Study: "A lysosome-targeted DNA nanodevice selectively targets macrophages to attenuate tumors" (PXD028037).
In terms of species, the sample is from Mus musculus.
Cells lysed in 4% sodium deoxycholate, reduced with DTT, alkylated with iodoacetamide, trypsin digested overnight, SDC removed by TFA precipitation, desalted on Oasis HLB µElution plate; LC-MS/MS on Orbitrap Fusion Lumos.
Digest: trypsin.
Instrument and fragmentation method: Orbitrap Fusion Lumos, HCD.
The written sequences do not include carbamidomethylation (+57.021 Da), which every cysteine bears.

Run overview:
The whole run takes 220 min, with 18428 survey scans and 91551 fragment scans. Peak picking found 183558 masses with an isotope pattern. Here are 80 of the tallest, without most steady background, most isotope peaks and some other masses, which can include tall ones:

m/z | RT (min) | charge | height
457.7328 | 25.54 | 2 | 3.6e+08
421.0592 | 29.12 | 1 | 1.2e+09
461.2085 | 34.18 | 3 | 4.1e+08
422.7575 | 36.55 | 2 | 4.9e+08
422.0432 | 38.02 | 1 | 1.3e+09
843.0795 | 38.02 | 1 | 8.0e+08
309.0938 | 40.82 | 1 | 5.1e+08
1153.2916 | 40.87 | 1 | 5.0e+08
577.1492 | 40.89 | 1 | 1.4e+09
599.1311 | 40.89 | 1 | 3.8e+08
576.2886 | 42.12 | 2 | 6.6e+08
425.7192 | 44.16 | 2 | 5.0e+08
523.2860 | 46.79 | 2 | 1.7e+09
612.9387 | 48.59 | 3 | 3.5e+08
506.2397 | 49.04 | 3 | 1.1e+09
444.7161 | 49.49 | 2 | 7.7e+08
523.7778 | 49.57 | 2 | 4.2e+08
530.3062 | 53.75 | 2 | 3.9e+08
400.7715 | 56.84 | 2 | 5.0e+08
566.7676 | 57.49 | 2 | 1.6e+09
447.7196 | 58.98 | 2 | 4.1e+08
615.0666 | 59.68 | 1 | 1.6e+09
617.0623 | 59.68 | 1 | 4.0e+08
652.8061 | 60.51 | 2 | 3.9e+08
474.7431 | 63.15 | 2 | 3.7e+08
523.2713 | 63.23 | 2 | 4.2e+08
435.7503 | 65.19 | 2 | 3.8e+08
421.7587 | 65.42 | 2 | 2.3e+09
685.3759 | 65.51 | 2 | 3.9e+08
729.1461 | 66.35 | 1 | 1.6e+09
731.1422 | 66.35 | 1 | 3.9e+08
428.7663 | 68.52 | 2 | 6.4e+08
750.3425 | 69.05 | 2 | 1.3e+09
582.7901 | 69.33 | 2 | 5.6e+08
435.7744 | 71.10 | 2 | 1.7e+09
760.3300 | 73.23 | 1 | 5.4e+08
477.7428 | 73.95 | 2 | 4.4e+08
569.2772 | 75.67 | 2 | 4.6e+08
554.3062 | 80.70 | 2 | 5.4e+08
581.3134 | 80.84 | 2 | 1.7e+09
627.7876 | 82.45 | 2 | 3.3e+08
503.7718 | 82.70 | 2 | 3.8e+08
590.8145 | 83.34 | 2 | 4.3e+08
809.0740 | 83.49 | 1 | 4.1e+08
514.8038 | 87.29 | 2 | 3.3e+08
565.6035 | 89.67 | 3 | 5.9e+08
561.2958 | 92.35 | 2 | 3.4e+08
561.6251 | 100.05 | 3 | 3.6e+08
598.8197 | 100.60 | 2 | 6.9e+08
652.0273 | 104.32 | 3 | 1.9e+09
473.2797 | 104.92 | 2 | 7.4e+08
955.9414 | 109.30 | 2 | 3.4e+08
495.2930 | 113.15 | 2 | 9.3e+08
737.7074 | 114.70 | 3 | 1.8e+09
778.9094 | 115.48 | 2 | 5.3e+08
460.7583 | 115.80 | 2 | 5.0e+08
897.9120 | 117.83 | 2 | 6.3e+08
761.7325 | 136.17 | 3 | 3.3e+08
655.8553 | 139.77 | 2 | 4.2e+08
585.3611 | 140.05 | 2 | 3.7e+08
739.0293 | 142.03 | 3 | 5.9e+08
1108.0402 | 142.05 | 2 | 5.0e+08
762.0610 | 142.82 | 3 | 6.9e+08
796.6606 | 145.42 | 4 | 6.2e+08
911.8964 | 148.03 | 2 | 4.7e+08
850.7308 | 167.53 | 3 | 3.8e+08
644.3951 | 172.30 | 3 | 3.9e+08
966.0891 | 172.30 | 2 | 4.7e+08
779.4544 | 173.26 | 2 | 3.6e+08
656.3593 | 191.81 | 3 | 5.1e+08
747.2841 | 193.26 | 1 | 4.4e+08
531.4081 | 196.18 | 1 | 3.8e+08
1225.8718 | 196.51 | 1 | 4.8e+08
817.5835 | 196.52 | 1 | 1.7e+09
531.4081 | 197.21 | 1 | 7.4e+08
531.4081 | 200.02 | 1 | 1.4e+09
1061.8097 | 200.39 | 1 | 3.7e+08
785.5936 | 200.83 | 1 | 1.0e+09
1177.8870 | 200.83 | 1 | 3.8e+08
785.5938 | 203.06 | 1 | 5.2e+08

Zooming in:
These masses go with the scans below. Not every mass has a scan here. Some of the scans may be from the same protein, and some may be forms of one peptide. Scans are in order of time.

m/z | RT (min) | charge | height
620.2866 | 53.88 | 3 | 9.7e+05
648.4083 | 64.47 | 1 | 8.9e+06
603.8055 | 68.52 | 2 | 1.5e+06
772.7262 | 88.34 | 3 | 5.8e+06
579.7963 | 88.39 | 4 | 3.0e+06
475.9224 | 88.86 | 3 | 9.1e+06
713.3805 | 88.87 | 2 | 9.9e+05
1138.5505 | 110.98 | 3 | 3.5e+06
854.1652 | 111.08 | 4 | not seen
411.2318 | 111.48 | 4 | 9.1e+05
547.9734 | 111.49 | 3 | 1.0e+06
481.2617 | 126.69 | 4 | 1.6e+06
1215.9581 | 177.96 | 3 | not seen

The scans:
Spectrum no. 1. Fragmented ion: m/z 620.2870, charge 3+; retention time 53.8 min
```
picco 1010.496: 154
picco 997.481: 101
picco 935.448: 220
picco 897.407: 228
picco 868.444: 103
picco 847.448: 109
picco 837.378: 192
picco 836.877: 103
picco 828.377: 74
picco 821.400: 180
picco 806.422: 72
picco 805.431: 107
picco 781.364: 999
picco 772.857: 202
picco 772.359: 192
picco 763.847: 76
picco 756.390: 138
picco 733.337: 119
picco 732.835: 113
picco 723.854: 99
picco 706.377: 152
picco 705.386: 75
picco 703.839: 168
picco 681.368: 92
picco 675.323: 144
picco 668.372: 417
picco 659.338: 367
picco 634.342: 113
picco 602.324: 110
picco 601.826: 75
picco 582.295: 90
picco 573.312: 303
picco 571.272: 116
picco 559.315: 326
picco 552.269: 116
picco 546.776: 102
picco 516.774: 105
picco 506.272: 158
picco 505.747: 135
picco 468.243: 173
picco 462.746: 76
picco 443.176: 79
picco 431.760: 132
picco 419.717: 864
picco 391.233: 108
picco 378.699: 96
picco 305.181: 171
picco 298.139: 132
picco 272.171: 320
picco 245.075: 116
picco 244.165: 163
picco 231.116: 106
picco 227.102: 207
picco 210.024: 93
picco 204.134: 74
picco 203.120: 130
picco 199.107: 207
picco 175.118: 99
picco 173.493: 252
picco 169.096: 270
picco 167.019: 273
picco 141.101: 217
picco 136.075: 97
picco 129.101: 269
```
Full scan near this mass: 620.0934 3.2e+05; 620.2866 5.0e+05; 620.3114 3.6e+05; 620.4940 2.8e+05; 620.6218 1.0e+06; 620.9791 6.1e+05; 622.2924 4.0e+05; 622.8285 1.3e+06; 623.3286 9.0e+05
Best match: APEPN(deam)NHTEYASIETGK (85%); alternatively APEPNN(deam)HTEYASIETGK (15%)
Same sequence; the site is what is uncertain.
Marked peaks for the leading candidate: [(129.101, "y1-H2O"), (136.075, "imm Y"), (141.101, "a2"), (169.096, "b2"), (204.134, "y2"), (298.139, "b3"), (305.181, "y3"), (634.342, "y6"), (675.323, "y12^2+"), (705.386, "y7"), (732.835, "y13^2+"), (733.337, "y13^2+ iso1"), (772.359, "y14-H2O^2+"), (772.857, "y14-NH3^2+"), (781.364, "y14^2+"), (828.377, "b15^2+"), (836.877, "y15-H2O^2+"), (837.378, "y15-NH3^2+"), (868.444, "y8"), (997.481, "y9")]

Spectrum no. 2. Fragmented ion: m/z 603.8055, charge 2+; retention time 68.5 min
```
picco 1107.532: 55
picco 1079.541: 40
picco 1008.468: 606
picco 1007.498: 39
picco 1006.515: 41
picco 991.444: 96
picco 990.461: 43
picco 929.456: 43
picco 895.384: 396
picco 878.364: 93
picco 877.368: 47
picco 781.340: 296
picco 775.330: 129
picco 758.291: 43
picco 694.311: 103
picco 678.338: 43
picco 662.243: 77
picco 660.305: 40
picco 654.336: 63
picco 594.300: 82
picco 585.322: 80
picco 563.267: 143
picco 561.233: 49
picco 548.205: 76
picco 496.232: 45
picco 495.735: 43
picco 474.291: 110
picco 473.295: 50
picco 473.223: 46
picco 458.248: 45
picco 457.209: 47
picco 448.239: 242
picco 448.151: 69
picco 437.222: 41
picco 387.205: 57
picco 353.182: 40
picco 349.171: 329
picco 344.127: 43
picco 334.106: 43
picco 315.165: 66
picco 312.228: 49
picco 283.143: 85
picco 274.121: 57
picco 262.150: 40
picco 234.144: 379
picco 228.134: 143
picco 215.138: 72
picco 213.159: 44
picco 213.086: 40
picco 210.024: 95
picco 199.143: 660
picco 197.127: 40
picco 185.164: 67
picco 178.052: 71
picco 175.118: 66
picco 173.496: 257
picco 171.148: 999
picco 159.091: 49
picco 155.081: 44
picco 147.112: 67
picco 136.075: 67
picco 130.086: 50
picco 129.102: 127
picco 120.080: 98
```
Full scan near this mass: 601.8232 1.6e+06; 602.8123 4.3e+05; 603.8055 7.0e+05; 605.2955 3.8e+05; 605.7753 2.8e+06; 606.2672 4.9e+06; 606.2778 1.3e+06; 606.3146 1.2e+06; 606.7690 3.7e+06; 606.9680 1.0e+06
Best match: VVLNSMDVN(deam)SK (99%)
Marked peaks: [(129.102, "y1-H2O"), (130.086, "y1-NH3"), (147.112, "y1"), (171.148, "a2"), (185.164, "internal VL-CO"), (199.143, "b2"), (213.159, "internal VL"), (228.134, "internal LN"), (234.144, "y2"), (312.228, "b3"), (315.165, "internal LNS"), (334.106, "internal SMD"), (349.171, "y3"), (448.151, "internal NSMD"), (448.239, "y4"), (495.735, "y9-H2O^2+"), (496.232, "y9-H2O^2+ iso1"), (563.267, "y5"), (694.311, "y6"), (781.340, "y7"), (877.368, "y8-H2O"), (878.364, "y8-NH3"), (895.384, "y8"), (990.461, "y9-H2O"), (991.444, "y9-NH3"), (1008.468, "y9"), (1107.532, "y10")]

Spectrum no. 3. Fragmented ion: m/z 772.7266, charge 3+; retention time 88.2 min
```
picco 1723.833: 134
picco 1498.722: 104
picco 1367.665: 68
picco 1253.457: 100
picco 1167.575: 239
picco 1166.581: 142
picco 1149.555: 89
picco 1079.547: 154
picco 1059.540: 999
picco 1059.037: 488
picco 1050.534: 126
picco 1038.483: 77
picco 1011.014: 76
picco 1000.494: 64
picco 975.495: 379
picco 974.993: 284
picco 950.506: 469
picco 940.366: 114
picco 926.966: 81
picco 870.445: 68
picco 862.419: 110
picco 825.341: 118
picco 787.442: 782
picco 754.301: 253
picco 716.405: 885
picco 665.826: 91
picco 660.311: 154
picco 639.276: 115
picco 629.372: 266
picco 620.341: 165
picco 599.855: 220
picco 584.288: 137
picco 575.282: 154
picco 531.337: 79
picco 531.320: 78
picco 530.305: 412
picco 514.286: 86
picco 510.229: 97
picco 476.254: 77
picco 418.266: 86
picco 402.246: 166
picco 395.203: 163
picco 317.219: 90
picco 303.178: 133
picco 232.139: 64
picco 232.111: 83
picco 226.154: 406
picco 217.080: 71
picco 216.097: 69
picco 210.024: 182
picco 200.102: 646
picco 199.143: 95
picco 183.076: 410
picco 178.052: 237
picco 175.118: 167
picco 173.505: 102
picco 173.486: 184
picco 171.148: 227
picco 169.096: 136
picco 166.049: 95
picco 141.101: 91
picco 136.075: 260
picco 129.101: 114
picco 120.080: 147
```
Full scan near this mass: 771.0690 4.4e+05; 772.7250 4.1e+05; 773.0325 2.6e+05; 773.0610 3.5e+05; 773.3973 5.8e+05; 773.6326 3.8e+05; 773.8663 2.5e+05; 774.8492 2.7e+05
Best match: AQPAPKPEPSFSEYASVQVQR (99%)
Marked peaks: [(120.080, "imm F"), (136.075, "imm Y"), (141.101, "internal PA-CO"), (169.096, "internal PA"), (175.118, "y1"), (183.076, "b2-NH3"), (200.102, "b2"), (217.080, "internal SE"), (226.154, "internal PK"), (303.178, "y2"), (402.246, "y3"), (530.305, "y4"), (575.282, "y10-NH3^2+"), (620.341, "internal PAPKPE"), (629.372, "y5"), (716.405, "y6"), (787.442, "y7"), (862.419, "y15^2+"), (950.506, "y8"), (974.993, "y17^2+"), (975.495, "y17^2+ iso1"), (1059.037, "y19^2+"), (1059.540, "y19^2+ iso1"), (1079.547, "y9"), (1149.555, "y10-NH3"), (1166.581, "y10"), (1723.833, "y15")]

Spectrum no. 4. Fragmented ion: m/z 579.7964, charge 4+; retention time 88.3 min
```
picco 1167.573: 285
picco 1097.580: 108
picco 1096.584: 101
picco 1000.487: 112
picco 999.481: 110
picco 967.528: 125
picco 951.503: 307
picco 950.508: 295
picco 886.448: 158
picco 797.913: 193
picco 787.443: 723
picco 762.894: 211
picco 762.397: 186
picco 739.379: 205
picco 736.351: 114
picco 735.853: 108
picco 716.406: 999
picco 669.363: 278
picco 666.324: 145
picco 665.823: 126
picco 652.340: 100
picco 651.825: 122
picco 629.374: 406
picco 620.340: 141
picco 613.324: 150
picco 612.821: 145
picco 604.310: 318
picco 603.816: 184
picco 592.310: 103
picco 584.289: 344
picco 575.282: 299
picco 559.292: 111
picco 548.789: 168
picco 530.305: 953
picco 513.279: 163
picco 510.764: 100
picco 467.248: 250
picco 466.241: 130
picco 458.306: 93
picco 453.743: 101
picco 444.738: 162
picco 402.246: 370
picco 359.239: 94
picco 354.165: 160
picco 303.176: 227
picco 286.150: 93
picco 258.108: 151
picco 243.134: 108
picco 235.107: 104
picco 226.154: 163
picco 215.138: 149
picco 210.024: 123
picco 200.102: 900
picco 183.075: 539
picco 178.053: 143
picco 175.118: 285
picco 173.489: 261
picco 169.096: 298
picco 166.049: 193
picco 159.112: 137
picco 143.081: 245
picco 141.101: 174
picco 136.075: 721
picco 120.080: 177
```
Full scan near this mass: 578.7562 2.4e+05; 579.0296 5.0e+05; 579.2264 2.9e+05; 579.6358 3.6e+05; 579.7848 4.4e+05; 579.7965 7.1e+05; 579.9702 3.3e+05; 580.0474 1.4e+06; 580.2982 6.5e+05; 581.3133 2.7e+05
Same neutral mass as scan 3, in a different charge state and at about the same time. Shared peaks include scan 3's y1, y2, y3, y4, y5, y6, y7 and y8.
Best match: AQPAPKPEPSFSEYASVQVQR (90%)
Marked peaks: [(120.080, "imm F"), (136.075, "imm Y"), (141.101, "internal PA-CO"), (169.096, "internal PA"), (175.118, "y1"), (183.075, "b2-NH3"), (200.102, "b2"), (226.154, "internal PK"), (235.107, "internal SF"), (286.150, "y2-NH3"), (303.176, "y2"), (402.246, "y3"), (467.248, "y8-NH3^2+"), (513.279, "y4-NH3"), (530.305, "y4"), (620.340, "internal PAPKPE"), (629.374, "y5"), (716.406, "y6"), (787.443, "y7"), (950.508, "y8"), (951.503, "y8 iso1")]

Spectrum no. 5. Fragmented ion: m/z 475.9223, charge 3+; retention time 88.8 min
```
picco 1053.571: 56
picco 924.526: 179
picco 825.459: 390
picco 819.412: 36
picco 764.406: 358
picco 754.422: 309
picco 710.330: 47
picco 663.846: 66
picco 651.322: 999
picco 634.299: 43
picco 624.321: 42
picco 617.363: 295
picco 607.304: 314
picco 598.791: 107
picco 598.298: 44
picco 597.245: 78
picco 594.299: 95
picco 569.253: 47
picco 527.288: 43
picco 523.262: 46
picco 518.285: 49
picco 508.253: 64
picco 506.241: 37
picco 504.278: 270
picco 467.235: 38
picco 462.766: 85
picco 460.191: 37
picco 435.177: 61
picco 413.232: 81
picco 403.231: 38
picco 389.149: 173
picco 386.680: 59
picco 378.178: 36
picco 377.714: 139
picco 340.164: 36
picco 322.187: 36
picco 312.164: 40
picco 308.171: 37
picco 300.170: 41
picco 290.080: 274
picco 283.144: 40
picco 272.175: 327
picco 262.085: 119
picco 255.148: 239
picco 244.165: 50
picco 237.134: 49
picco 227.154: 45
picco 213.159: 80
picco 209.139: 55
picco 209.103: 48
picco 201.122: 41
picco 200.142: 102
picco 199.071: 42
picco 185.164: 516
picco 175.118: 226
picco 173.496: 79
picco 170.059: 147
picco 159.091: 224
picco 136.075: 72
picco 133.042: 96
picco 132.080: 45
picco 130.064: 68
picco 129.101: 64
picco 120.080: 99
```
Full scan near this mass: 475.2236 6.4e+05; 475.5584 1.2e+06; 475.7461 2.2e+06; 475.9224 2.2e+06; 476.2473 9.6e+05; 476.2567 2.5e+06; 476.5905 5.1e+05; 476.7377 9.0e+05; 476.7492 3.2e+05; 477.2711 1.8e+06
Best match: VICEVAHITLDR (99%)
Marked peaks: [(133.042, "imm C(cam)"), (175.118, "y1"), (185.164, "a2"), (209.103, "internal AH"), (213.159, "b2"), (262.085, "internal CE-CO"), (290.080, "internal CE"), (308.171, "internal VAH"), (377.714, "y6^2+"), (389.149, "internal CEV"), (403.231, "y3"), (413.232, "y7^2+"), (462.766, "y8^2+"), (504.278, "y4"), (518.285, "y9-H2O^2+"), (527.288, "y9^2+"), (598.298, "y10-H2O^2+"), (598.791, "y10-NH3^2+"), (607.304, "y10^2+"), (617.363, "y5"), (663.846, "y11^2+"), (754.422, "y6"), (825.459, "y7"), (924.526, "y8"), (1053.571, "y9")]
Likely interfering peptide: WLGANSFR/2 at m/z 475.75, with b2 300.170, y2 322.187, y4 523.262, y5 594.299, y6 651.322, y7 764.406

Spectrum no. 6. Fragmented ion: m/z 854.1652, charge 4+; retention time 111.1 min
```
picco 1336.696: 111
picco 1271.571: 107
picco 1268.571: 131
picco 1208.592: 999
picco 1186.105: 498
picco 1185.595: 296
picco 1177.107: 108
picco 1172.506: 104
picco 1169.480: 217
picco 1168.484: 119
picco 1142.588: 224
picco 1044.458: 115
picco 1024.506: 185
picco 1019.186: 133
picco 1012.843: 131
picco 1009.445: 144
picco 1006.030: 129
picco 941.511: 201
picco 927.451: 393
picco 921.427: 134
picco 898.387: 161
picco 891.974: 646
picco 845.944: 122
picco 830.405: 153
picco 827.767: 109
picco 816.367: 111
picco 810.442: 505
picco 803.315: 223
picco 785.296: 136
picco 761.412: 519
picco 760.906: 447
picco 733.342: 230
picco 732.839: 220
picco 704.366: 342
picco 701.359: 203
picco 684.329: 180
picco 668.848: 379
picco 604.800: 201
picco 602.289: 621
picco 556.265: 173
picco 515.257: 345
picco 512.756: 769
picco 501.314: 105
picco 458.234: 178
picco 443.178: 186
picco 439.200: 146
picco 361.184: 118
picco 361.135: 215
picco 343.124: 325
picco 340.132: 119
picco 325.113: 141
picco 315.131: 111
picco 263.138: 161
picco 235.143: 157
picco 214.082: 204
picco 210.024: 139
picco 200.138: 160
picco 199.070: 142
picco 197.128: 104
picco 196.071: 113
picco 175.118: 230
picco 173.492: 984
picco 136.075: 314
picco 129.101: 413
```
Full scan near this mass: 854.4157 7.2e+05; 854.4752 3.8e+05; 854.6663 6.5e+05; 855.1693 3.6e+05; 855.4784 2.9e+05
Best match: GSSEPDTEIQSGGGTEVYVLAKPSPPEVSGPADR (99%)
Marked peaks: [(136.075, "imm Y"), (175.118, "y1"), (200.138, "internal AK"), (214.082, "b3-H2O"), (235.143, "internal VY-CO"), (263.138, "internal VY"), (343.124, "b4-H2O"), (361.135, "b4"), (361.184, "y3"), (443.178, "internal EPDT"), (458.234, "y4"), (512.756, "y10^2+"), (515.257, "y5"), (556.265, "y11^2+"), (602.289, "y6"), (604.800, "y12^2+"), (668.848, "y13^2+"), (684.329, "y7-NH3"), (701.359, "y7"), (704.366, "y14^2+"), (760.906, "y15^2+"), (761.412, "y15^2+ iso1"), (785.296, "b8-H2O"), (803.315, "b8"), (810.442, "y16^2+"), (830.405, "y8"), (891.974, "y17^2+"), (898.387, "b9-H2O"), (927.451, "y9"), (941.511, "y18^2+"), (1006.030, "y19^2+"), (1024.506, "y10"), (1044.458, "b10"), (1185.595, "y24^2+"), (1186.105, "y24^2+ iso1"), (1208.592, "y12"), (1336.696, "y13")]

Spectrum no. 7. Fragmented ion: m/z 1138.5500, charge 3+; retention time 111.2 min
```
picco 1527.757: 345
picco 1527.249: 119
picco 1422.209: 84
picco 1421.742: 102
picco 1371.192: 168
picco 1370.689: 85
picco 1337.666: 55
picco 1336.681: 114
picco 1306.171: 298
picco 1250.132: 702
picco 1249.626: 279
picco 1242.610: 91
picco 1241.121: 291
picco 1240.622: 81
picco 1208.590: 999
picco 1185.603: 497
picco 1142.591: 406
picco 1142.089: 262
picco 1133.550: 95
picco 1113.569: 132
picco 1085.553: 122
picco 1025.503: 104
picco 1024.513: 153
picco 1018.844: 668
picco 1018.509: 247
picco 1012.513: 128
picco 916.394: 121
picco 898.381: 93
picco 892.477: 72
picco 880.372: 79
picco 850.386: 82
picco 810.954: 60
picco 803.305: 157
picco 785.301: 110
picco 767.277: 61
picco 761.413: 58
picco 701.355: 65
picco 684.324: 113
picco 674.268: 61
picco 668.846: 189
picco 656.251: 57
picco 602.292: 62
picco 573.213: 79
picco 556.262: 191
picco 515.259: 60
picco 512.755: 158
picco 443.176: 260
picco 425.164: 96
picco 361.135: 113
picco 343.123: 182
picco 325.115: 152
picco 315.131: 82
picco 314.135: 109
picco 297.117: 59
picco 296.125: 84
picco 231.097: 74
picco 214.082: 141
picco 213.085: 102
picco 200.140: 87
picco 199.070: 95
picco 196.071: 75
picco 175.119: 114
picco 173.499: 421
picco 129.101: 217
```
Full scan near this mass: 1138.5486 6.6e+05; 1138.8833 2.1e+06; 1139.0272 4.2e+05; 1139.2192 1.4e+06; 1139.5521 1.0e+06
Same neutral mass as scan 6, in a different charge state and at about the same time. Shared peaks include that scan's y7, y10, y10^2+, y11^2+, y12, y13, y13^2+ and y24^2+.
Best match: GSSEPDTEIQSGGGTEVYVLAKPSPPEVSGPADR (99%)
Marked peaks: [(175.119, "y1"), (200.140, "internal AK"), (213.085, "internal PD"), (214.082, "b3-H2O"), (231.097, "internal TE"), (296.125, "internal SEP-H2O"), (314.135, "internal SEP"), (343.123, "b4-H2O"), (361.135, "b4"), (443.176, "internal EPDT"), (512.755, "y10^2+"), (515.259, "y5"), (556.262, "y11^2+"), (573.213, "b6"), (602.292, "y6"), (656.251, "b7-H2O"), (668.846, "y13^2+"), (674.268, "b7"), (684.324, "y7-NH3"), (701.355, "y7"), (785.301, "b8-H2O"), (803.305, "b8"), (898.381, "b9-H2O"), (916.394, "b9"), (1024.513, "y10"), (1113.569, "y22^2+"), (1133.550, "y23-NH3^2+"), (1142.089, "y23^2+"), (1142.591, "y23^2+ iso1"), (1185.603, "y24^2+"), (1208.590, "y12"), (1240.622, "y25-H2O^2+"), (1241.121, "y25-NH3^2+"), (1249.626, "y25^2+"), (1250.132, "y25^2+ iso1"), (1306.171, "y26^2+"), (1336.681, "y13"), (1370.689, "y27^2+"), (1371.192, "y27^2+ iso1"), (1527.249, "b31^2+"), (1527.757, "b31^2+ iso1")]

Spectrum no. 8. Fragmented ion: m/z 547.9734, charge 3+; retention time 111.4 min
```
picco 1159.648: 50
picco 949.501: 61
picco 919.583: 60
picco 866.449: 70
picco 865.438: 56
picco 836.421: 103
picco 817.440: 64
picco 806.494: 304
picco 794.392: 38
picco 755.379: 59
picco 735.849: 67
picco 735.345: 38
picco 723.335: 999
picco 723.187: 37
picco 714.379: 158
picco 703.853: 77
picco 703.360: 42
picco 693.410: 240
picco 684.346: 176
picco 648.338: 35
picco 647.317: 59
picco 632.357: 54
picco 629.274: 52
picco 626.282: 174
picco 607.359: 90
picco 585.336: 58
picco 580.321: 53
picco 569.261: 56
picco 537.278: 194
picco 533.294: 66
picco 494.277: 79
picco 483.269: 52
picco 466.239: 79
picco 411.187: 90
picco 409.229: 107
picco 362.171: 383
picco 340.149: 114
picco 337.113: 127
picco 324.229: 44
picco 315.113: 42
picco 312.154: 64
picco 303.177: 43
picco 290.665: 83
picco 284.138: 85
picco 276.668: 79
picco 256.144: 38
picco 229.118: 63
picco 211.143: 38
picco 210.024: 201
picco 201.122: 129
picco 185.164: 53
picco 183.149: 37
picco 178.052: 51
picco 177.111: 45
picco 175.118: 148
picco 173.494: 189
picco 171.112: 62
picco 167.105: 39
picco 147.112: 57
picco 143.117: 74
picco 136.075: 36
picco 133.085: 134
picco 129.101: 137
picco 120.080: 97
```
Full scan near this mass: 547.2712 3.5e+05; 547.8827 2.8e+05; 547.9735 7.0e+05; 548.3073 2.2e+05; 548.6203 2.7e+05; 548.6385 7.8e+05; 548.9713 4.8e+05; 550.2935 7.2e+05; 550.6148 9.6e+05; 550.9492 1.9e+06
Best match: KAPWPLILPGCPHR (99%)
Marked peaks: [(175.118, "y1"), (183.149, "internal PL-CO"), (211.143, "internal PL"), (256.144, "internal PW-CO"), (284.138, "internal PW"), (290.665, "b5^2+"), (315.113, "internal PGC"), (324.229, "internal PLI"), (362.171, "y6^2+"), (409.229, "y3"), (466.239, "b4-NH3"), (483.269, "b4"), (494.277, "internal PWPL"), (569.261, "y4"), (580.321, "b5"), (607.359, "internal PWPLI"), (626.282, "y5"), (693.410, "b6"), (723.335, "y6"), (806.494, "b7"), (836.421, "y7"), (919.583, "b8"), (949.501, "y8"), (1159.648, "y10")]

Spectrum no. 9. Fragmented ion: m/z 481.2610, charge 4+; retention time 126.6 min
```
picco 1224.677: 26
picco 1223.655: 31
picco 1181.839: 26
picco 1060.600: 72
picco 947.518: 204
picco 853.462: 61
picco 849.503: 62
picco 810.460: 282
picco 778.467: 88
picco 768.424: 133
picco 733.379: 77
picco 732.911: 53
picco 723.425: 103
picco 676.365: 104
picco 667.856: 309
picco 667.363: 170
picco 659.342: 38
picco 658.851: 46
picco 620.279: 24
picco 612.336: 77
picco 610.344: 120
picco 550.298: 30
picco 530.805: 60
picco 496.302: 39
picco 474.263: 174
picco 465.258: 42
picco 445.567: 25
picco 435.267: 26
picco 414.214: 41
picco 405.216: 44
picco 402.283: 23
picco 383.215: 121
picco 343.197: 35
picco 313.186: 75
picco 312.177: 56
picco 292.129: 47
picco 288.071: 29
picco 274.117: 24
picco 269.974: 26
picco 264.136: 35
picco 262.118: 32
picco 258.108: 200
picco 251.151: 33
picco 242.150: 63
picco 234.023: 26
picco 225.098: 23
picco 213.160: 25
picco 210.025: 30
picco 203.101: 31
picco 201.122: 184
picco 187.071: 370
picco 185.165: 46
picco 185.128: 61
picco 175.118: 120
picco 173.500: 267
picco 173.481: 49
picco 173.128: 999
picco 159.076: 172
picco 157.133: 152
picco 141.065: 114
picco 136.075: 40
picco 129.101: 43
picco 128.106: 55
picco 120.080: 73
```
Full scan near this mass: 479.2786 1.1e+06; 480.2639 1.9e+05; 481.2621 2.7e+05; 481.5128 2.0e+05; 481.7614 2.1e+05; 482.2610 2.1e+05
Best match: SIGEAIQYLHSINIAHR (99%)
Marked peaks: [(136.075, "imm Y"), (157.133, "internal AI-CO"), (159.076, "internal GE-CO"), (173.128, "a2"), (175.118, "y1"), (185.128, "internal AI"), (187.071, "internal GE"), (201.122, "b2"), (225.098, "internal HS"), (242.150, "internal IQ"), (251.151, "internal LH"), (258.108, "internal GEA"), (264.136, "internal QY-CO"), (292.129, "internal QY"), (312.177, "y2"), (313.186, "internal AIQ"), (383.215, "y3"), (405.216, "internal IQY"), (414.214, "internal YLH"), (465.258, "y8-H2O^2+"), (474.263, "y8^2+"), (496.302, "y4"), (530.805, "y9^2+"), (610.344, "y5"), (612.336, "y10^2+"), (667.363, "y11-H2O^2+"), (667.856, "y11-NH3^2+"), (676.365, "y11^2+"), (723.425, "y6"), (732.911, "y12^2+"), (768.424, "y13^2+"), (810.460, "y7"), (947.518, "y8"), (1060.600, "y9"), (1223.655, "y10")]

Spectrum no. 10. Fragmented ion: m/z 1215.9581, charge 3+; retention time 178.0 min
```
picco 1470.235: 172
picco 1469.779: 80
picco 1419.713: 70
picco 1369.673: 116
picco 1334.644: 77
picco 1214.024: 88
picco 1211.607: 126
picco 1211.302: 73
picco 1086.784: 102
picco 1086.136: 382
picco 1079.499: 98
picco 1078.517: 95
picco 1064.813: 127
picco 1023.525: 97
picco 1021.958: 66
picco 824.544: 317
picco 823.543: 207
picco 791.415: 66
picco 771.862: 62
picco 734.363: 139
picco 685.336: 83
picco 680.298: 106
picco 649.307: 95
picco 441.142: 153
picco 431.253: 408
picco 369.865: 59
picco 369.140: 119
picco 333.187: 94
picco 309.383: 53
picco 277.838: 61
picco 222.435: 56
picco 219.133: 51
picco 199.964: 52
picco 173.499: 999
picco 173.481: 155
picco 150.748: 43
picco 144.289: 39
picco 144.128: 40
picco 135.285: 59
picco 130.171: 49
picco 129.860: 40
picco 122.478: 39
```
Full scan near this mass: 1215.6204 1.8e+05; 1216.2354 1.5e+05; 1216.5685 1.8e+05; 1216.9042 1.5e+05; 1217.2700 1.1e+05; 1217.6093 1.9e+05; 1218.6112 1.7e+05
Best match: no confident match

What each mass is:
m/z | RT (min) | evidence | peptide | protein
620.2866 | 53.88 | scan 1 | APEPN(deam)NHTEYASIETGK (site uncertain) | Sirpa
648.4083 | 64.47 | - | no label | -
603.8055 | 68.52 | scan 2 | VVLNSMDVN(deam)SK | Sirpa
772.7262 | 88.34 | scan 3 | AQPAPKPEPSFSEYASVQVQR | Sirpa
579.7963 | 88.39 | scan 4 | AQPAPKPEPSFSEYASVQVQR | Sirpa
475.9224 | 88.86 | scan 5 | VICEVAHITLDR | Sirpa
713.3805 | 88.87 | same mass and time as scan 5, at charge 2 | VICEVAHITLDR | Sirpa
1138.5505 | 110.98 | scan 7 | GSSEPDTEIQSGGGTEVYVLAKPSPPEVSGPADR | Sirpa
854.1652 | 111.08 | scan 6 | GSSEPDTEIQSGGGTEVYVLAKPSPPEVSGPADR | Sirpa
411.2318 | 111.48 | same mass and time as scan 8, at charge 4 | KAPWPLILPGCPHR | Acp2
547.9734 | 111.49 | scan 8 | KAPWPLILPGCPHR | Acp2
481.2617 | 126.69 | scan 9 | SIGEAIQYLHSINIAHR | Mapkapk2
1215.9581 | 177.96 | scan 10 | no label | -

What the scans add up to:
- Scans 1, 2, 3, 4, 5, 6 and 7: 5 peptides of Tyrosine-protein phosphatase non-receptor type substrate 1 (Sirpa, P97797). These scans cover residues 127-160, 216-238, 455-471 and 492-512 of its 513 residues.